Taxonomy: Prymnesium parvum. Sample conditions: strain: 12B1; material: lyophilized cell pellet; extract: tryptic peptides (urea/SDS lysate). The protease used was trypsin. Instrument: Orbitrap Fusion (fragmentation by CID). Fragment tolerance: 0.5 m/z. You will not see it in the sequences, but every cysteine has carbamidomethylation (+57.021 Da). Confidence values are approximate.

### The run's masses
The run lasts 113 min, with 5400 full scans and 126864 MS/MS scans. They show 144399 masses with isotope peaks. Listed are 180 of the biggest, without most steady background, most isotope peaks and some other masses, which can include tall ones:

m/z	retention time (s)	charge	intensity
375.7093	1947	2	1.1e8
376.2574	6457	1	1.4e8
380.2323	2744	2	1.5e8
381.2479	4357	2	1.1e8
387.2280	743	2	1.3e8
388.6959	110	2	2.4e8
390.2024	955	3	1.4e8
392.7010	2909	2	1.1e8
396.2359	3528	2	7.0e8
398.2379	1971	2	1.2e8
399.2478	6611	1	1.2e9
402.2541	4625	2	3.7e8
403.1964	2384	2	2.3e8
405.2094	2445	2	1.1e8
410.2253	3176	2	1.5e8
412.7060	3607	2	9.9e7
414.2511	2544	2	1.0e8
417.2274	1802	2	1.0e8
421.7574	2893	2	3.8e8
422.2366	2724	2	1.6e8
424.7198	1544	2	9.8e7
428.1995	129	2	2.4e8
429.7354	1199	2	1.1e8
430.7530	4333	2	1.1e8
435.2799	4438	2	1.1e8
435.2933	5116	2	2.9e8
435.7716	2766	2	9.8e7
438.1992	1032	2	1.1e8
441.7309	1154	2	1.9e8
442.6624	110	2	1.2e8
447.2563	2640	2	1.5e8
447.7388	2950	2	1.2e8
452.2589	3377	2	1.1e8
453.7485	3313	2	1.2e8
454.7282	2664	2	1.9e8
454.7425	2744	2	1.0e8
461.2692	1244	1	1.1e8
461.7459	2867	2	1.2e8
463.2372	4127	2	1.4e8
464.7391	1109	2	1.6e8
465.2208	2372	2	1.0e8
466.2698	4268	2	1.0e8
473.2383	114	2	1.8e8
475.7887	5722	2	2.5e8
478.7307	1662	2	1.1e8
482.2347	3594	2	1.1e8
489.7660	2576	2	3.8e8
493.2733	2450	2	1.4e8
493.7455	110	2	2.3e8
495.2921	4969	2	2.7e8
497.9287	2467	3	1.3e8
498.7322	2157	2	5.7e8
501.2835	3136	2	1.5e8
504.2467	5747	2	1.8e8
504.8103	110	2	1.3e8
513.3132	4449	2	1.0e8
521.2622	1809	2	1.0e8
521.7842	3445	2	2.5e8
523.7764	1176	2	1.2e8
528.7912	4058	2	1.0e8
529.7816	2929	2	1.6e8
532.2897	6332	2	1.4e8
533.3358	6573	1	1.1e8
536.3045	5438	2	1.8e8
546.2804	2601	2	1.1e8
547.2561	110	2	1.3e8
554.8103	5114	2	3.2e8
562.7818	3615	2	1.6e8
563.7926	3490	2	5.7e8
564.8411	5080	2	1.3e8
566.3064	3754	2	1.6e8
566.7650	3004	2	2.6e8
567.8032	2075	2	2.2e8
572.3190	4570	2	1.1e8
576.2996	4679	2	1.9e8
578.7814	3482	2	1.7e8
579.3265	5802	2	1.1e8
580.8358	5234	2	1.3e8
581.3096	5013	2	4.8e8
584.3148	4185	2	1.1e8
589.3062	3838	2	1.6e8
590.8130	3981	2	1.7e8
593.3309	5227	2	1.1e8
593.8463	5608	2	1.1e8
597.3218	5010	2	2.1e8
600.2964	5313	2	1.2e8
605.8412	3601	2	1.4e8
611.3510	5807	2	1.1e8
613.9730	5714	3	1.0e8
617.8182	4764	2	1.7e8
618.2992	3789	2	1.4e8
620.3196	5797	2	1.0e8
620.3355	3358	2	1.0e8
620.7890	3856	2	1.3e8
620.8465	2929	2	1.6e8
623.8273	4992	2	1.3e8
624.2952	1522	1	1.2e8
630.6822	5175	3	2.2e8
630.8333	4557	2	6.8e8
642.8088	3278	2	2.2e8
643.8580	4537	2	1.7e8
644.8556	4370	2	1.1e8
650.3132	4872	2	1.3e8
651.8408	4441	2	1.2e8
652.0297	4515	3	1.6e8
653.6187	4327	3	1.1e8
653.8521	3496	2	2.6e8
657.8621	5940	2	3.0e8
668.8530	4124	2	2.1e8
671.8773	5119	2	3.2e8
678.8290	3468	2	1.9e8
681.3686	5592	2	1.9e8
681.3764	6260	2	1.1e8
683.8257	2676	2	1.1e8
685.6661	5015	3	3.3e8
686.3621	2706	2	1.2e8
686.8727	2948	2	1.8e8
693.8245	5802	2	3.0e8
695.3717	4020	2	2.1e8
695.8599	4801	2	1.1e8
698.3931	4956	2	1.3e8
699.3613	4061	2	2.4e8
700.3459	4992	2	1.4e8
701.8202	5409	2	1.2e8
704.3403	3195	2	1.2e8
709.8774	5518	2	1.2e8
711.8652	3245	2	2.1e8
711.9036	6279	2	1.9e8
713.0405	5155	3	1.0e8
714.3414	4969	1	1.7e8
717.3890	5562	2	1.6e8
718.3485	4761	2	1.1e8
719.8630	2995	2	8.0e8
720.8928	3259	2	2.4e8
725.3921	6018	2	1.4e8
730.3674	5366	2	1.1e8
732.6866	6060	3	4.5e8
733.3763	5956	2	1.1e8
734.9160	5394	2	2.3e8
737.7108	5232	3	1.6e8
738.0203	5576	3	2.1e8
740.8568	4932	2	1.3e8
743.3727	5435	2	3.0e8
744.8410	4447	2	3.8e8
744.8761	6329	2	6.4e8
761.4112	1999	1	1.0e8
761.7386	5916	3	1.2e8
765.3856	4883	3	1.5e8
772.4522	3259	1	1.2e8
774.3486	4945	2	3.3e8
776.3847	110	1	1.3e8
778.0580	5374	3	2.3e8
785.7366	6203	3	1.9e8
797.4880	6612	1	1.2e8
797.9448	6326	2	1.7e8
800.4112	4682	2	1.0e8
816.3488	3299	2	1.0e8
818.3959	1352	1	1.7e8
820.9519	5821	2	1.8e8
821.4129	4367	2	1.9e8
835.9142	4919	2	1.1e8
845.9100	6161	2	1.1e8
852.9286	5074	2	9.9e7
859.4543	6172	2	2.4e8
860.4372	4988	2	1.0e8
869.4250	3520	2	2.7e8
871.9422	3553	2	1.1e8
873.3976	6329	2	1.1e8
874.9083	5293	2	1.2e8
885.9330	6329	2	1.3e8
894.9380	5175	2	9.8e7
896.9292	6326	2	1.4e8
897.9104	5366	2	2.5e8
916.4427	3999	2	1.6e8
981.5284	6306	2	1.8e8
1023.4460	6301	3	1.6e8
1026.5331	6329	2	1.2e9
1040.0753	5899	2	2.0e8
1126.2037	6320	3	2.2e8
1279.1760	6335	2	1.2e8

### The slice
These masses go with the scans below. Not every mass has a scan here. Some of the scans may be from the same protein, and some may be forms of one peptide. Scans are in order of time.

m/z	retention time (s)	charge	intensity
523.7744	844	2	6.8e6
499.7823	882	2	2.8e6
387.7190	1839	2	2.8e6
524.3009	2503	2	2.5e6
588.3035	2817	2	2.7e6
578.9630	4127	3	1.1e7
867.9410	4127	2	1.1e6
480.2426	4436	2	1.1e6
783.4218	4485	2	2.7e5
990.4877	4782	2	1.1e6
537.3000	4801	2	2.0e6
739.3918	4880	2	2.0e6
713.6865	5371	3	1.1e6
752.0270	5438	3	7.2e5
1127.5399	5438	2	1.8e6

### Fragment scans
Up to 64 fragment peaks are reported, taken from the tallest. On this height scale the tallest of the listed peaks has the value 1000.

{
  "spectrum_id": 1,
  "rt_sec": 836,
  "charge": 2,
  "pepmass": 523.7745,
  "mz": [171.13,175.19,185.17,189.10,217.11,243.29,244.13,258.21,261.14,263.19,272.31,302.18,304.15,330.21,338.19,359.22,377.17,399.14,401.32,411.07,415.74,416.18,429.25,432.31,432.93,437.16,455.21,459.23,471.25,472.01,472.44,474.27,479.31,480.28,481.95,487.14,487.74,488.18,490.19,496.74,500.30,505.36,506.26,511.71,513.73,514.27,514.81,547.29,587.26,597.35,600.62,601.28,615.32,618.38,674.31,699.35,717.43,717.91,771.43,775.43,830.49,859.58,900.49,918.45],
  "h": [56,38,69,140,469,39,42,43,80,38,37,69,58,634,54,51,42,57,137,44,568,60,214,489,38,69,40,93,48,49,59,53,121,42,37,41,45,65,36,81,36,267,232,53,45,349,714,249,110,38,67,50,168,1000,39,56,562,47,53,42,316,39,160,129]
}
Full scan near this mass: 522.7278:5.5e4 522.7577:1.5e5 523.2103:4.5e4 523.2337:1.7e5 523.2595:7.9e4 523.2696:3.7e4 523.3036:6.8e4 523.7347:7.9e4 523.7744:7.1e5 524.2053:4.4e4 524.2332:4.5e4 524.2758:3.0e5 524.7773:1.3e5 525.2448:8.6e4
Proposed peptides:
#1 SELVADREK - 0.99
Protein: Uncharacterized protein (AB1Y20_013468, A0AB34IIT3)
Peak assignments:
| m/z | ion |
|---|---|
| 432.31 | y3 |
| 547.29 | y4 |
| 618.38 | y5 |
| 717.43 | y6 |
| 359.22 | y6 2+ |
| 830.49 | y7 |
| 415.74 | y7 2+ |
| 217.11 | b2 |
| 330.21 | b3 |
| 429.25 | b4 |
| 500.30 | b5 |
| 615.32 | b6 |
| 771.43 | b7 |
| 900.49 | b8 |
| 258.21 | y2-H2O |
| 601.28 | y5-NH3 |
| 699.35 | y6-H2O |
| 597.35 | b6-H2O |
| 189.10 | a2 |
| 302.18 | a3 |
| 401.32 | a4 |
| 514.81 | parent-H2O 2+ |

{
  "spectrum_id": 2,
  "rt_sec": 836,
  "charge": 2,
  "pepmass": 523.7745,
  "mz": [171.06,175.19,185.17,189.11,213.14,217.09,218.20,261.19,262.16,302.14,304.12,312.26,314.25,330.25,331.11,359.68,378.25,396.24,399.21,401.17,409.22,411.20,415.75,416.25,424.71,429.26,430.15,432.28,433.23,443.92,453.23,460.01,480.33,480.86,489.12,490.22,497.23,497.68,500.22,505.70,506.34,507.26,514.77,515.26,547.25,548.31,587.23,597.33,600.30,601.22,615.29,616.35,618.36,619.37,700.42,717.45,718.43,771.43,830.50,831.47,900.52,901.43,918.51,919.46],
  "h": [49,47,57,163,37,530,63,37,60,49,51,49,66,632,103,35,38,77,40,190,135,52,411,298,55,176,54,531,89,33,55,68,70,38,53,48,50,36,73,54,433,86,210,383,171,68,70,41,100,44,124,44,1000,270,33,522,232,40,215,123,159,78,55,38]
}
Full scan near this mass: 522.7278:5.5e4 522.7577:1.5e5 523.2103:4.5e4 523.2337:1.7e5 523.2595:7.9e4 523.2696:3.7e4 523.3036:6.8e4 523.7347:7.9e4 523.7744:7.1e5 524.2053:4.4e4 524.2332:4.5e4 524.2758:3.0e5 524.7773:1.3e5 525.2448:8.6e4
Same precursor as scan 1 and at about the same time. Recurring here: scan 1's b7, b8, y3, y4, y5, y6, y7 and y7 2+.
Proposed peptides:
#1 SELVADREK - 0.99
Protein: Uncharacterized protein (AB1Y20_013468, A0AB34IIT3)
Peak assignments:
| m/z | ion |
|---|---|
| 432.28 | y3 |
| 547.25 | y4 |
| 618.36 | y5 |
| 717.45 | y6 |
| 830.50 | y7 |
| 415.75 | y7 2+ |
| 480.33 | y8 2+ |
| 217.09 | b2 |
| 330.25 | b3 |
| 429.26 | b4 |
| 500.22 | b5 |
| 615.29 | b6 |
| 771.43 | b7 |
| 900.52 | b8 |
| 600.30 | y5-H2O |
| 700.42 | y6-NH3 |
| 312.26 | b3-H2O |
| 411.20 | b4-H2O |
| 597.33 | b6-H2O |
| 189.11 | a2 |
| 302.14 | a3 |
| 515.26 | parent-H2O 2+ |
| 430.15 | b4 isotope |
| 433.23 | y3 isotope |
| 548.31 | y4 isotope |
| 616.35 | b6 isotope |
| 619.37 | y5 isotope |
| 718.43 | y6 isotope |
| 831.47 | y7 isotope |
| 901.43 | b8 isotope |

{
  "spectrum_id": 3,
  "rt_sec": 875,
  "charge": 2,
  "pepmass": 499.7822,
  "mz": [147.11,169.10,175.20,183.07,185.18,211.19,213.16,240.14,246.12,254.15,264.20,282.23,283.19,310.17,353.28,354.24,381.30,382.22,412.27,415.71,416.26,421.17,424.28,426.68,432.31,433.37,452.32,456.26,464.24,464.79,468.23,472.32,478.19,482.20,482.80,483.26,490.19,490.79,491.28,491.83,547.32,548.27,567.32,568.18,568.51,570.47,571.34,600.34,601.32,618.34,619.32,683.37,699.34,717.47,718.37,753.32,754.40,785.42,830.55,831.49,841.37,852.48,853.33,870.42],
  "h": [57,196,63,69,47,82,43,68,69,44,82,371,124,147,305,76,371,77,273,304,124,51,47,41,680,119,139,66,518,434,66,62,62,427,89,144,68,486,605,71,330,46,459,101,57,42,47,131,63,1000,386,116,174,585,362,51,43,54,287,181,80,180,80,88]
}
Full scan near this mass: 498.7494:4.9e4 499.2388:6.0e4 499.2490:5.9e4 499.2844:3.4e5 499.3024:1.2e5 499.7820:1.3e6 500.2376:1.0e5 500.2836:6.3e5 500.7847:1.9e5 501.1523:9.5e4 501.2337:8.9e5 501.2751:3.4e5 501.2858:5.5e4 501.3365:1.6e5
Proposed peptides:
#1 APLVADREK - 0.99
Protein: a variant or close relative of Uncharacterized protein (AB1Y20_013468, A0AB34IIT3)
Peak assignments:
| m/z | ion |
|---|---|
| 147.11 | y1 |
| 432.31 | y3 |
| 547.32 | y4 |
| 618.34 | y5 |
| 717.47 | y6 |
| 830.55 | y7 |
| 415.71 | y7 2+ |
| 464.24 | y8 2+ |
| 169.10 | b2 |
| 282.23 | b3 |
| 381.30 | b4 |
| 452.32 | b5 |
| 567.32 | b6 |
| 852.48 | b8 |
| 600.34 | y5-H2O |
| 699.34 | y6-H2O |
| 264.20 | b3-H2O |
| 254.15 | a3 |
| 490.79 | parent-H2O 2+ |
| 382.22 | b4 isotope |
| 433.37 | y3 isotope |
| 548.27 | y4 isotope |
| 568.18 | b6 isotope |
| 619.32 | y5 isotope |
| 831.49 | y7 isotope |
| 853.33 | b8 isotope |

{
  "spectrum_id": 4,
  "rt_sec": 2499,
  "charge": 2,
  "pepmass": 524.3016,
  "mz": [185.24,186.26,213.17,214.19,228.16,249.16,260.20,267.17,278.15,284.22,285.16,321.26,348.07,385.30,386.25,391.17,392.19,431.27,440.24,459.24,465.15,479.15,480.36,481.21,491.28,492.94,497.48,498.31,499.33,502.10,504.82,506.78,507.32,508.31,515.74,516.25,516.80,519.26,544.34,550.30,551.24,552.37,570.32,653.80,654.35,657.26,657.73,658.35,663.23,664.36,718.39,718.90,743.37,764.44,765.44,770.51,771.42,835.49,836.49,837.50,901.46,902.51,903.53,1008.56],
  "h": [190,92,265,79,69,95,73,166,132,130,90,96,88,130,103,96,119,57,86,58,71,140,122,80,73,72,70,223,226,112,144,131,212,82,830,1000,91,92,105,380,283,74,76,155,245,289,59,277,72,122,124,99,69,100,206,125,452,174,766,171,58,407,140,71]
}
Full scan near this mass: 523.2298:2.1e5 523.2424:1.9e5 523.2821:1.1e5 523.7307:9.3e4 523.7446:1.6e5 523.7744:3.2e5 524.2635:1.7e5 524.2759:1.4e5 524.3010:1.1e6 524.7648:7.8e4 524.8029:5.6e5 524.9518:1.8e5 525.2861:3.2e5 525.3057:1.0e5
Proposed peptides:
#1 VLATLASASSK - 0.99
Protein: Phospholipase A-2-activating protein (AB1Y20_008053, A0AB34IVK0)
Peak assignments:
| m/z | ion |
|---|---|
| 321.26 | y3 |
| 392.19 | y4 |
| 479.15 | y5 |
| 550.30 | y6 |
| 663.23 | y7 |
| 764.44 | y8 |
| 835.49 | y9 |
| 213.17 | b2 |
| 284.22 | b3 |
| 385.30 | b4 |
| 498.31 | b5 |
| 901.46 | b10 |
| 185.24 | a2 |
| 515.74 | parent-H2O 2+ |
| 516.25 | parent-NH3 2+ |

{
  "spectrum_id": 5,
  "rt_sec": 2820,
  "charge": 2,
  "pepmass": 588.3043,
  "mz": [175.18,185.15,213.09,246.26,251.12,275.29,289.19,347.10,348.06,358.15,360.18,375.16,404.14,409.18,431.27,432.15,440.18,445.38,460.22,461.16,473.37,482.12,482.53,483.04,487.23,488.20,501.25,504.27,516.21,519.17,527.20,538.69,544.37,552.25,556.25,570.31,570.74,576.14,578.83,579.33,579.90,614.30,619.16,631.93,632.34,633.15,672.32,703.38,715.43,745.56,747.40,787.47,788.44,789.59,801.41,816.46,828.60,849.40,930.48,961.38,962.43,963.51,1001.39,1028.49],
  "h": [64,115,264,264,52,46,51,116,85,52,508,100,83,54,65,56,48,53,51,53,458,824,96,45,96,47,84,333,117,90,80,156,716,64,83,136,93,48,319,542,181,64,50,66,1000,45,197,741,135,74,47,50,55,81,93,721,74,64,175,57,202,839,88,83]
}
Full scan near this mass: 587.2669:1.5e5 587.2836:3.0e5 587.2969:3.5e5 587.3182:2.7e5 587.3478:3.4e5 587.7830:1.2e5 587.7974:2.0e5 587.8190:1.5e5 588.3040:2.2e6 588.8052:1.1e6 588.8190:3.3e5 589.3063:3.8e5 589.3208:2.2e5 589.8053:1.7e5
Proposed peptides:
#1 TTNNLLDASAR - 0.60
Protein: Aspartokinase (AB1Y20_004895, A0AB34IY15), if the peptide is right
Peak assignments:
| m/z | ion |
|---|---|
| 246.26 | y2 |
| 404.14 | y4 |
| 519.17 | y5 |
| 632.34 | y6 |
| 745.56 | y7 |
| 487.23 | y9 2+ |
| 431.27 | b4 |
| 544.37 | b5 |
| 930.48 | b9 |
| 1001.39 | b10 |
| 501.25 | y5-H2O |
| 614.30 | y6-H2O |
| 185.15 | b2-H2O |
| 527.20 | b5-NH3 |
| 289.19 | a3 |
| 579.33 | parent-H2O 2+ |
| 633.15 | y6 isotope |

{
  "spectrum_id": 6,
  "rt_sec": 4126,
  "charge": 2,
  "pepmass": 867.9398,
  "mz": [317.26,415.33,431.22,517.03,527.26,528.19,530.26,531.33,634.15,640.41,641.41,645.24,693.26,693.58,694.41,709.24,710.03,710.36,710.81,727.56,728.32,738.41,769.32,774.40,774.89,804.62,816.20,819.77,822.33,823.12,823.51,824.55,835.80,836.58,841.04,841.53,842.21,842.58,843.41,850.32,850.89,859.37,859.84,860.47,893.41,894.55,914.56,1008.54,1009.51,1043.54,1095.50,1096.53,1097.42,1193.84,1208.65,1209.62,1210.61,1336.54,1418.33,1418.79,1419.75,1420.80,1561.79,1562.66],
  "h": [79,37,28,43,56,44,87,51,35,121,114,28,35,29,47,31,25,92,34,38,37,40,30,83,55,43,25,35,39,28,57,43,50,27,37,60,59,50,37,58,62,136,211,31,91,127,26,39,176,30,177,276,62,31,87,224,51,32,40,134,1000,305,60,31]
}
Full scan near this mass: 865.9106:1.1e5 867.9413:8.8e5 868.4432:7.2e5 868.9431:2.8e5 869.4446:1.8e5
Proposed peptides:
#1 MGKPILSDAEYNQLR - 0.99
Protein: Uncharacterized protein (AB1Y20_013468, A0AB34IIT3)
Peak assignments:
| m/z | ion |
|---|---|
| 530.26 | y4 |
| 693.26 | y5 |
| 822.33 | y6 |
| 893.41 | y7 |
| 1008.54 | y8 |
| 1095.50 | y9 |
| 1208.65 | y10 |
| 1418.79 | y12 |
| 774.40 | y13 2+ |
| 317.26 | b3 |
| 527.26 | b5 |
| 640.41 | b6 |
| 727.56 | b7 |
| 1419.75 | a13 |
| 710.36 | b7-NH3 or y12 2+ |
| 859.84 | parent-NH3 2+ |

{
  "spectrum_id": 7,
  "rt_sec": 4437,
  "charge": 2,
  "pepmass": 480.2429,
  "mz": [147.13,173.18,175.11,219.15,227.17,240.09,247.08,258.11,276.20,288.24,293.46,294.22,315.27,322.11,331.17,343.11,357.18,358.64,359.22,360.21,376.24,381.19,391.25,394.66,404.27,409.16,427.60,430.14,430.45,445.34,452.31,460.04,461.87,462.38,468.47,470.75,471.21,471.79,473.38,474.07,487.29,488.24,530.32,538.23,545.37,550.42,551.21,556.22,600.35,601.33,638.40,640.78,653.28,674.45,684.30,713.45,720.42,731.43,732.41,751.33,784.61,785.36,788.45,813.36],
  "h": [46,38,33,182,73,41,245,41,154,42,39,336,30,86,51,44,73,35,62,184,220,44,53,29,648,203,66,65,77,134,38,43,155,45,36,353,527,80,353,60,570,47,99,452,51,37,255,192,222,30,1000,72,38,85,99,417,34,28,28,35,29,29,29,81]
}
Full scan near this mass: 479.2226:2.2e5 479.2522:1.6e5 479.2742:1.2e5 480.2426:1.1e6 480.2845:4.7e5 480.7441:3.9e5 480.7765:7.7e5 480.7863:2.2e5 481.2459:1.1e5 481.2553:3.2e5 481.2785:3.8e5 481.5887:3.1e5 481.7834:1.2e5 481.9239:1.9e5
Proposed peptides:
#1 [-17.0265]-QPISFQEK - 0.99
Protein: Uncharacterized protein (AB1Y20_013468, A0AB34IIT3)
Peak assignments:
| m/z | ion |
|---|---|
| 147.13 | y1 |
| 276.20 | y2 |
| 404.27 | y3 |
| 551.21 | y4 |
| 638.40 | y5 |
| 751.33 | y6 |
| 376.24 | y6 2+ |
| 322.11 | b3 |
| 409.16 | b4 |
| 556.22 | b5 |
| 684.30 | b6 |
| 813.36 | b7 |
| 258.11 | y2-H2O |
| 391.25 | b4-H2O |
| 538.23 | b5-H2O |
| 294.22 | a3 |
| 381.19 | a4 |
| 785.36 | a7 |
| 471.21 | parent-H2O 2+ |

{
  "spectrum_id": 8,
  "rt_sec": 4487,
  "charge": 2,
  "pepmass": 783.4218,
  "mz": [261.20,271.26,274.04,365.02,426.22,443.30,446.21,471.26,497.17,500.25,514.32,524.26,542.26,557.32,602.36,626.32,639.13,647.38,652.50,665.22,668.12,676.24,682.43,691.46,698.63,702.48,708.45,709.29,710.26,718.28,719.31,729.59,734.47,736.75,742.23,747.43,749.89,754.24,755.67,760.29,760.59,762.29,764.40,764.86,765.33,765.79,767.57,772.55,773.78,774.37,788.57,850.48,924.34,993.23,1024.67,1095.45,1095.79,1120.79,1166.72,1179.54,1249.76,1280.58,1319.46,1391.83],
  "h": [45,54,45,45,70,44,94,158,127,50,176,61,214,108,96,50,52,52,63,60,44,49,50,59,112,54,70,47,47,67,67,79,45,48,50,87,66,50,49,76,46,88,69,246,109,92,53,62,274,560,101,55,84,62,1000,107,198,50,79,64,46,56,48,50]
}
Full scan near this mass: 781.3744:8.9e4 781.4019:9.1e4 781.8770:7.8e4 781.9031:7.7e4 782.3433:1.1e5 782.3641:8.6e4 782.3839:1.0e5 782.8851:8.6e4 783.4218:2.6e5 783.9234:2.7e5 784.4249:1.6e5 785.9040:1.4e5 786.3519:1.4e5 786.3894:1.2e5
Proposed peptides:
#1 WAAAAAPAASPVVEVR - 0.99
Protein: Microbial-type PARG catalytic domain-containing protein (AB1Y20_011273, A0AB34IM40)
Peak assignments:
| m/z | ion |
|---|---|
| 698.63 | y6 |
| 1024.67 | y10 |
| 1095.79 | y11 |
| 1166.72 | y12 |
| 471.26 | b5 |
| 542.26 | b6 |
| 1391.83 | b15 |
| 767.57 | y7-H2O |
| 524.26 | b6-H2O |
| 850.48 | b10-H2O |
| 443.30 | a5 |
| 514.32 | a6 |
| 682.43 | a8 |
| 774.37 | parent-H2O 2+ |

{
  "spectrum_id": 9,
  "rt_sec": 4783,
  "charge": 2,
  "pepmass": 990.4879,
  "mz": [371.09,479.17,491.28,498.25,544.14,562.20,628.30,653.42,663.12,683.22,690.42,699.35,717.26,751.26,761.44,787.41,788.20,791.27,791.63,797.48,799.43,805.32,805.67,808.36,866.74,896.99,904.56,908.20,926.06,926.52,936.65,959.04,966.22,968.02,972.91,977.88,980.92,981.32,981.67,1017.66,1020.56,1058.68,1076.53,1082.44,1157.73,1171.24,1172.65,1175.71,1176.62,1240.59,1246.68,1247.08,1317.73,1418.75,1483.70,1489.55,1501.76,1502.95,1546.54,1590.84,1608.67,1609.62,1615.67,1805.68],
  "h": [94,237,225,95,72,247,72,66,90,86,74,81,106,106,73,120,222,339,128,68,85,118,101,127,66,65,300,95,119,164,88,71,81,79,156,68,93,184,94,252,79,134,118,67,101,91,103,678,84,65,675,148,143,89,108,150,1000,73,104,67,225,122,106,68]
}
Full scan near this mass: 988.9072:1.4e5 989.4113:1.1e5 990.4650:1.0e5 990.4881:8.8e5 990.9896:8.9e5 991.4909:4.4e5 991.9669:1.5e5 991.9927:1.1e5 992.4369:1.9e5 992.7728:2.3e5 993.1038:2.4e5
Proposed peptides:
#1 NSYNPSAAGTLITQAGSATR - 0.99
Protein: Aspartokinase (AB1Y20_004895, A0AB34IY15)
Peak assignments:
| m/z | ion |
|---|---|
| 491.28 | y5 |
| 562.20 | y6 |
| 690.42 | y7 |
| 791.27 | y8 |
| 904.56 | y9 |
| 1017.66 | y10 |
| 1175.71 | y12 |
| 1246.68 | y13 |
| 1317.73 | y14 |
| 1501.76 | y16 |
| 808.36 | y17 2+ |
| 479.17 | b4 |
| 663.12 | b6 |
| 805.32 | b8 |
| 1076.53 | b11 |
| 1418.75 | b14 |
| 1489.55 | b15 |
| 1546.54 | b16 |
| 1805.68 | b19 |
| 544.14 | y6-H2O |
| 1157.73 | y12-H2O |
| 1483.70 | y16-H2O |
| 717.26 | b7-NH3 |
| 787.41 | b8-H2O |
| 788.20 | b8-NH3 |
| 1172.65 | b12-NH3 |
| 1615.67 | y17 or b17-H2O |
| 981.32 | parent-H2O 2+ |
| 1176.62 | y12 isotope |
| 1502.95 | y16 isotope |

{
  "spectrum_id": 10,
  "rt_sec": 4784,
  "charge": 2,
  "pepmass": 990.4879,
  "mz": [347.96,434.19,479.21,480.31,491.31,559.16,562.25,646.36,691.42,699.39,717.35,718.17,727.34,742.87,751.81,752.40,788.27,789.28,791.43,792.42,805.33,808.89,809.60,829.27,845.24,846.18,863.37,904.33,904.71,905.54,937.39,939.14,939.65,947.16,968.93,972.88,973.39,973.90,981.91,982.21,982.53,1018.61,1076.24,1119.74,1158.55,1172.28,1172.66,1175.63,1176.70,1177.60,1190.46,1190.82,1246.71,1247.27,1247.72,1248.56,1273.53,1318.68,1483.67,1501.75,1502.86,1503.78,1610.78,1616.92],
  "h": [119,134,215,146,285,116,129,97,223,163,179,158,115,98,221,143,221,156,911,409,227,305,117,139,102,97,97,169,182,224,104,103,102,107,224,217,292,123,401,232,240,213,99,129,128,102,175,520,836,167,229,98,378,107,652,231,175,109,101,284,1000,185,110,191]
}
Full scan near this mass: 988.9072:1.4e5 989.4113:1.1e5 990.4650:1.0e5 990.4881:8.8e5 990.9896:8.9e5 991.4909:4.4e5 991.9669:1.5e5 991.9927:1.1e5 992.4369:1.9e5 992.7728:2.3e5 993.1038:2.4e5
The same precursor as scan 9 and at about the same time. Recurring here: scan 9's b4, b8, y5, y6, y8, y12, y13 and y16.
Proposed peptides:
#1 NSYNPSAAGTLITQAGSATR - 0.90
Protein: Aspartokinase (AB1Y20_004895, A0AB34IY15)
Peak assignments:
| m/z | ion |
|---|---|
| 434.19 | y4 |
| 491.31 | y5 |
| 562.25 | y6 |
| 791.43 | y8 |
| 1175.63 | y12 |
| 1246.71 | y13 |
| 1501.75 | y16 |
| 808.89 | y17 2+ |
| 479.21 | b4 |
| 805.33 | b8 |
| 559.16 | b5-NH3 |
| 646.36 | b6-NH3 |
| 717.35 | b7-NH3 |
| 788.27 | b8-NH3 |
| 1172.66 | b12-NH3 |
| 1273.53 | b13-NH3 |
| 981.91 | parent-H2O 2+ |
| 792.42 | y8 isotope |

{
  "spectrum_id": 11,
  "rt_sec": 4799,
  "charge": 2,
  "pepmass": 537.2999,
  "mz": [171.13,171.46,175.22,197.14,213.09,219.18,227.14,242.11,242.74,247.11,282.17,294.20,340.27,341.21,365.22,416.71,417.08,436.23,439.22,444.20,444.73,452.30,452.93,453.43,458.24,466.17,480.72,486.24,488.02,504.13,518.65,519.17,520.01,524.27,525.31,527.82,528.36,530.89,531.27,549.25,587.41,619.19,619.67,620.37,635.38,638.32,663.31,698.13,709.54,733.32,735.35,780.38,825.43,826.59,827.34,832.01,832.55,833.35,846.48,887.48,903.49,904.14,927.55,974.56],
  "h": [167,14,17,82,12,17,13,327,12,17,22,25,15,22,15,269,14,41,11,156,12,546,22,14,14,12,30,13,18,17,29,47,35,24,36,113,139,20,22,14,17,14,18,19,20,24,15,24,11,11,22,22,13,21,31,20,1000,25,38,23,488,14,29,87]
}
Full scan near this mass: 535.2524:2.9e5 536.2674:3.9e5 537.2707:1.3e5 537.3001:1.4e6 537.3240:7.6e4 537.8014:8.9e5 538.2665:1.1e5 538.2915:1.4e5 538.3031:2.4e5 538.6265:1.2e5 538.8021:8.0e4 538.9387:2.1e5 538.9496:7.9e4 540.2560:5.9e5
Proposed peptides:
#1 VAAPDALAAFK - 0.99
Protein: Phospholipase A-2-activating protein (AB1Y20_008053, A0AB34IVK0)
Peak assignments:
| m/z | ion |
|---|---|
| 294.20 | y2 |
| 735.35 | y7 |
| 832.55 | y8 |
| 416.71 | y8 2+ |
| 903.49 | y9 |
| 452.30 | y9 2+ |
| 974.56 | y10 |
| 171.13 | b2 |
| 242.11 | b3 |
| 525.31 | b6 |
| 638.32 | b7 |
| 780.38 | b9 |
| 927.55 | b10 |
| 531.27 | y5-H2O |
| 528.36 | parent-H2O 2+ |

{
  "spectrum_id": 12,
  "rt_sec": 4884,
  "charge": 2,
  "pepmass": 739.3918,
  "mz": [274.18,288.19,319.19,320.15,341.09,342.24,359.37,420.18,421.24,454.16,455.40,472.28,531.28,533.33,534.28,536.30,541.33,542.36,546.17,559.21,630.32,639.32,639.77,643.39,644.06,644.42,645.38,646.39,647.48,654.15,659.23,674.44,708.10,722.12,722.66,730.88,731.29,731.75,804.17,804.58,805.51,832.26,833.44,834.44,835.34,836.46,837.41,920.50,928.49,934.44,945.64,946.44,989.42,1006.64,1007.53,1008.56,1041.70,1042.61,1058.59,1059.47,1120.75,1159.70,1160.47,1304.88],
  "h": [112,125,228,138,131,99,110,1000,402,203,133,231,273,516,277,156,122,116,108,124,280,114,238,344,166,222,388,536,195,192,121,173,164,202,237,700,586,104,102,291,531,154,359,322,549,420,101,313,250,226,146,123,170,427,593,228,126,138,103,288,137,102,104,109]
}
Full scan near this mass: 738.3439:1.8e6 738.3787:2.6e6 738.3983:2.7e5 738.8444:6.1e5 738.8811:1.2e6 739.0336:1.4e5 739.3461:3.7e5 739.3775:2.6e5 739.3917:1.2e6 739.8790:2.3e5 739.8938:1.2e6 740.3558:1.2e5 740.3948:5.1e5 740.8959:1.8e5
Proposed peptides:
#1 SISALSDGTLITGSR - 0.99
Protein: Phospholipase A-2-activating protein (AB1Y20_008053, A0AB34IVK0)
Peak assignments:
| m/z | ion |
|---|---|
| 319.19 | y3 |
| 420.18 | y4 |
| 533.33 | y5 |
| 646.39 | y6 |
| 804.58 | y8 |
| 1006.64 | y10 |
| 639.32 | y13 2+ |
| 288.19 | b3 |
| 359.37 | b4 |
| 472.28 | b5 |
| 559.21 | b6 |
| 674.44 | b7 |
| 731.29 | b8 |
| 832.26 | b9 |
| 945.64 | b10 |
| 1058.59 | b11 |
| 1159.70 | b12 |
| 989.42 | y10-NH3 |
| 341.09 | b4-H2O |
| 454.16 | b5-H2O |
| 541.33 | b6-H2O |
| 531.28 | a6 |
| 730.88 | parent-H2O 2+ |
| 647.48 | y6 isotope |

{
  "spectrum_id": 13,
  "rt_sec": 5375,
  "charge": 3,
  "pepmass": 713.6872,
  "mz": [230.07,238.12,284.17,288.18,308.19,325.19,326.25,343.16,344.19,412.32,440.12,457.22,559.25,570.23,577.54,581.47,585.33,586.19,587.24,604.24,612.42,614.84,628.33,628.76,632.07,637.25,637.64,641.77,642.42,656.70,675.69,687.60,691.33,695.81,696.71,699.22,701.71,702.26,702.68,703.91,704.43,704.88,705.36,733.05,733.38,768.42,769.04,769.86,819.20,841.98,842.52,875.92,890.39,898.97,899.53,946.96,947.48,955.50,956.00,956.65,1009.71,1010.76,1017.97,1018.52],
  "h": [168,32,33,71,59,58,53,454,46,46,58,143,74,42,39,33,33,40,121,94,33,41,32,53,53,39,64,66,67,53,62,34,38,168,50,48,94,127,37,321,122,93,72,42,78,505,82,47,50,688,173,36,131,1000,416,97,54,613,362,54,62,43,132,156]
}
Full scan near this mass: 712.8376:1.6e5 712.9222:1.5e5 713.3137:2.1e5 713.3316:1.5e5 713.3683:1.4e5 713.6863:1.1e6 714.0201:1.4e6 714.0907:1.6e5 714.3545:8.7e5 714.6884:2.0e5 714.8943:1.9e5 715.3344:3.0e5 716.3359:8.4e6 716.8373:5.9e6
Proposed peptides:
#1 NDLNFEGSTISTLSKDEIR - 0.99
Protein: Uncharacterized protein (AB1Y20_013468, A0AB34IIT3)
Peak assignments:
| m/z | ion |
|---|---|
| 288.18 | y2 |
| 703.91 | y13 2+ |
| 768.42 | y14 2+ |
| 841.98 | y15 2+ |
| 898.97 | y16 2+ |
| 955.50 | y17 2+ |
| 230.07 | b2 |
| 343.16 | b3 |
| 457.22 | b4 |
| 604.24 | b5 |
| 733.38 | b6 |
| 642.42 | y5-H2O |
| 325.19 | b3-H2O |
| 587.24 | b5-NH3 |
| 946.96 | y17-NH3 2+ or y17-H2O 2+ |

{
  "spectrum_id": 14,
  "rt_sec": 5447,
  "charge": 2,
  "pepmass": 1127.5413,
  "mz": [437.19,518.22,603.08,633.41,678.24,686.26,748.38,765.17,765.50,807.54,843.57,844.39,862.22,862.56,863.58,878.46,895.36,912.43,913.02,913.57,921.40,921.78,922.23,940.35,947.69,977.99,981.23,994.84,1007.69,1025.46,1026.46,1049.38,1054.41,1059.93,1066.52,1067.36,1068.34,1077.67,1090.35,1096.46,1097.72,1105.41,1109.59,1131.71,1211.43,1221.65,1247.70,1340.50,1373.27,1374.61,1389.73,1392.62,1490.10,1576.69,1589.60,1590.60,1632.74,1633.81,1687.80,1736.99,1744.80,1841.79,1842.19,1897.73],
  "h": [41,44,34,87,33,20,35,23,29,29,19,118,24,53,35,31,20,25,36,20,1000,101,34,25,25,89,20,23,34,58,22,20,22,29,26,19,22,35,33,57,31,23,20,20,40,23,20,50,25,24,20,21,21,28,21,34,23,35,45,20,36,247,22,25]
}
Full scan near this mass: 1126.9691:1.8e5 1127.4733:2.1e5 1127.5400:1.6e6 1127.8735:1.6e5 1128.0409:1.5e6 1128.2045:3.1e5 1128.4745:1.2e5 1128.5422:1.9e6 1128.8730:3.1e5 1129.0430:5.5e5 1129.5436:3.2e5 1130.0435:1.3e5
Proposed peptides:
#1 EGIIPGPPTGNTLELSCPNCK - 0.99
Protein: Uncharacterized protein (AB1Y20_013468, A0AB34IIT3)
Peak assignments:
| m/z | ion |
|---|---|
| 518.22 | y4 |
| 678.24 | y5 |
| 765.17 | y6 |
| 878.46 | y7 |
| 1221.65 | y10 |
| 1392.62 | y12 |
| 1590.60 | y14 |
| 1687.80 | y15 |
| 1744.80 | y16 |
| 1841.79 | y17 |
| 921.40 | y17 2+ |
| 977.99 | y18 2+ |
| 862.56 | b9 |
| 1247.70 | b13 |
| 1576.69 | b16 |
| 1736.99 | b17 |
| 748.38 | y6-NH3 |
| 1374.61 | y12-H2O |
| 844.39 | b9-H2O or y15 2+ |
| 863.58 | b9 isotope |

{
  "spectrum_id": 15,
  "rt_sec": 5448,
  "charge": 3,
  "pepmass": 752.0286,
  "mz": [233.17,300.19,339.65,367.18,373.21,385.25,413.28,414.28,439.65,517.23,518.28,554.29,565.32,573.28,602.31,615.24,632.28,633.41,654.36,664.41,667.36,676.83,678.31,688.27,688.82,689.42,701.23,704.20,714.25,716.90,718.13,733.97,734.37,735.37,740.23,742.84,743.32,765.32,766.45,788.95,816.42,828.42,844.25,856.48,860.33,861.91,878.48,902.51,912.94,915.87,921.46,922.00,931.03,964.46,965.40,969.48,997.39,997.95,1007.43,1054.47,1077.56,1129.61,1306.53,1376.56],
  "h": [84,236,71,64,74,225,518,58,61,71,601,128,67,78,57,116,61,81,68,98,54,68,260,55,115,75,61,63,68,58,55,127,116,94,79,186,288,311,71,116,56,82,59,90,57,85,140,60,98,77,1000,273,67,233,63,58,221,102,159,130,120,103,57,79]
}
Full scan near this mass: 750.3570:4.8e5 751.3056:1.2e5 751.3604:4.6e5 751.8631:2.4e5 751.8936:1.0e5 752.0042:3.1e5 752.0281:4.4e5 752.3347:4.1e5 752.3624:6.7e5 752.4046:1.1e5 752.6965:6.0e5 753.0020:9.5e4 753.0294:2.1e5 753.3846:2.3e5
The same neutral mass as scan 14, at another charge and at about the same time. Recurring here: that scan's y4, y5, y6, y7 and y17 2+.
Proposed peptides:
#1 EGIIPGPPTGNTLELSCPNCK - 0.90
Protein: Uncharacterized protein (AB1Y20_013468, A0AB34IIT3)
Peak assignments:
| m/z | ion |
|---|---|
| 518.28 | y4 |
| 678.31 | y5 |
| 339.65 | y5 2+ |
| 765.32 | y6 |
| 878.48 | y7 |
| 439.65 | y7 2+ |
| 1007.43 | y8 |
| 921.46 | y17 2+ |
| 300.19 | b3 |
| 413.28 | b4 |
| 664.41 | b7 |
| 517.23 | b11 2+ |
| 688.82 | b14 2+ |
| 788.95 | b16 2+ |
| 602.31 | y10-H2O 2+ |
| 385.25 | a4 |
| 414.28 | b4 isotope |
| 766.45 | y6 isotope |

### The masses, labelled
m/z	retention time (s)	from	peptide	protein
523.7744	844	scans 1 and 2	SELVADREK	Uncharacterized protein (A0AB34IIT3)
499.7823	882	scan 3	APLVADREK	a variant or close relative of Uncharacterized protein (A0AB34IIT3)
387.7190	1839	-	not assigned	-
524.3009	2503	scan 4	VLATLASASSK	Phospholipase A-2-activating protein (A0AB34IVK0)
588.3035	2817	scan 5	TTNNLLDASAR (uncertain)	Aspartokinase (A0AB34IY15), if the peptide is right
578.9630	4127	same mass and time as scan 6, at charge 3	MGKPILSDAEYNQLR	Uncharacterized protein (A0AB34IIT3)
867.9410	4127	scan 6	MGKPILSDAEYNQLR	Uncharacterized protein (A0AB34IIT3)
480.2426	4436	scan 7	[-17.0265]-QPISFQEK	Uncharacterized protein (A0AB34IIT3)
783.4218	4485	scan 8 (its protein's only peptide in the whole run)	WAAAAAPAASPVVEVR	Microbial-type PARG catalytic domain-containing protein (A0AB34IM40) (rests on one peptide)
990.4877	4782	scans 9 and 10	NSYNPSAAGTLITQAGSATR	Aspartokinase (A0AB34IY15)
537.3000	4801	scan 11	VAAPDALAAFK	Phospholipase A-2-activating protein (A0AB34IVK0)
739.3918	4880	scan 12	SISALSDGTLITGSR	Phospholipase A-2-activating protein (A0AB34IVK0)
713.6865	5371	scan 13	NDLNFEGSTISTLSKDEIR	Uncharacterized protein (A0AB34IIT3)
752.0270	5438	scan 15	EGIIPGPPTGNTLELSCPNCK	Uncharacterized protein (A0AB34IIT3)
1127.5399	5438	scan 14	EGIIPGPPTGNTLELSCPNCK	Uncharacterized protein (A0AB34IIT3)

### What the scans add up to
- Scans 1, 2, 3, 6, 7, 13, 14 and 15: 6 peptides of Uncharacterized protein (AB1Y20_013468, A0AB34IIT3) or of its close relatives.
- Scans 4, 11 and 12: 3 peptides of Phospholipase A-2-activating protein (AB1Y20_008053, A0AB34IVK0). These scans cover residues 21-35, 298-308 and 803-813 of its 814 residues.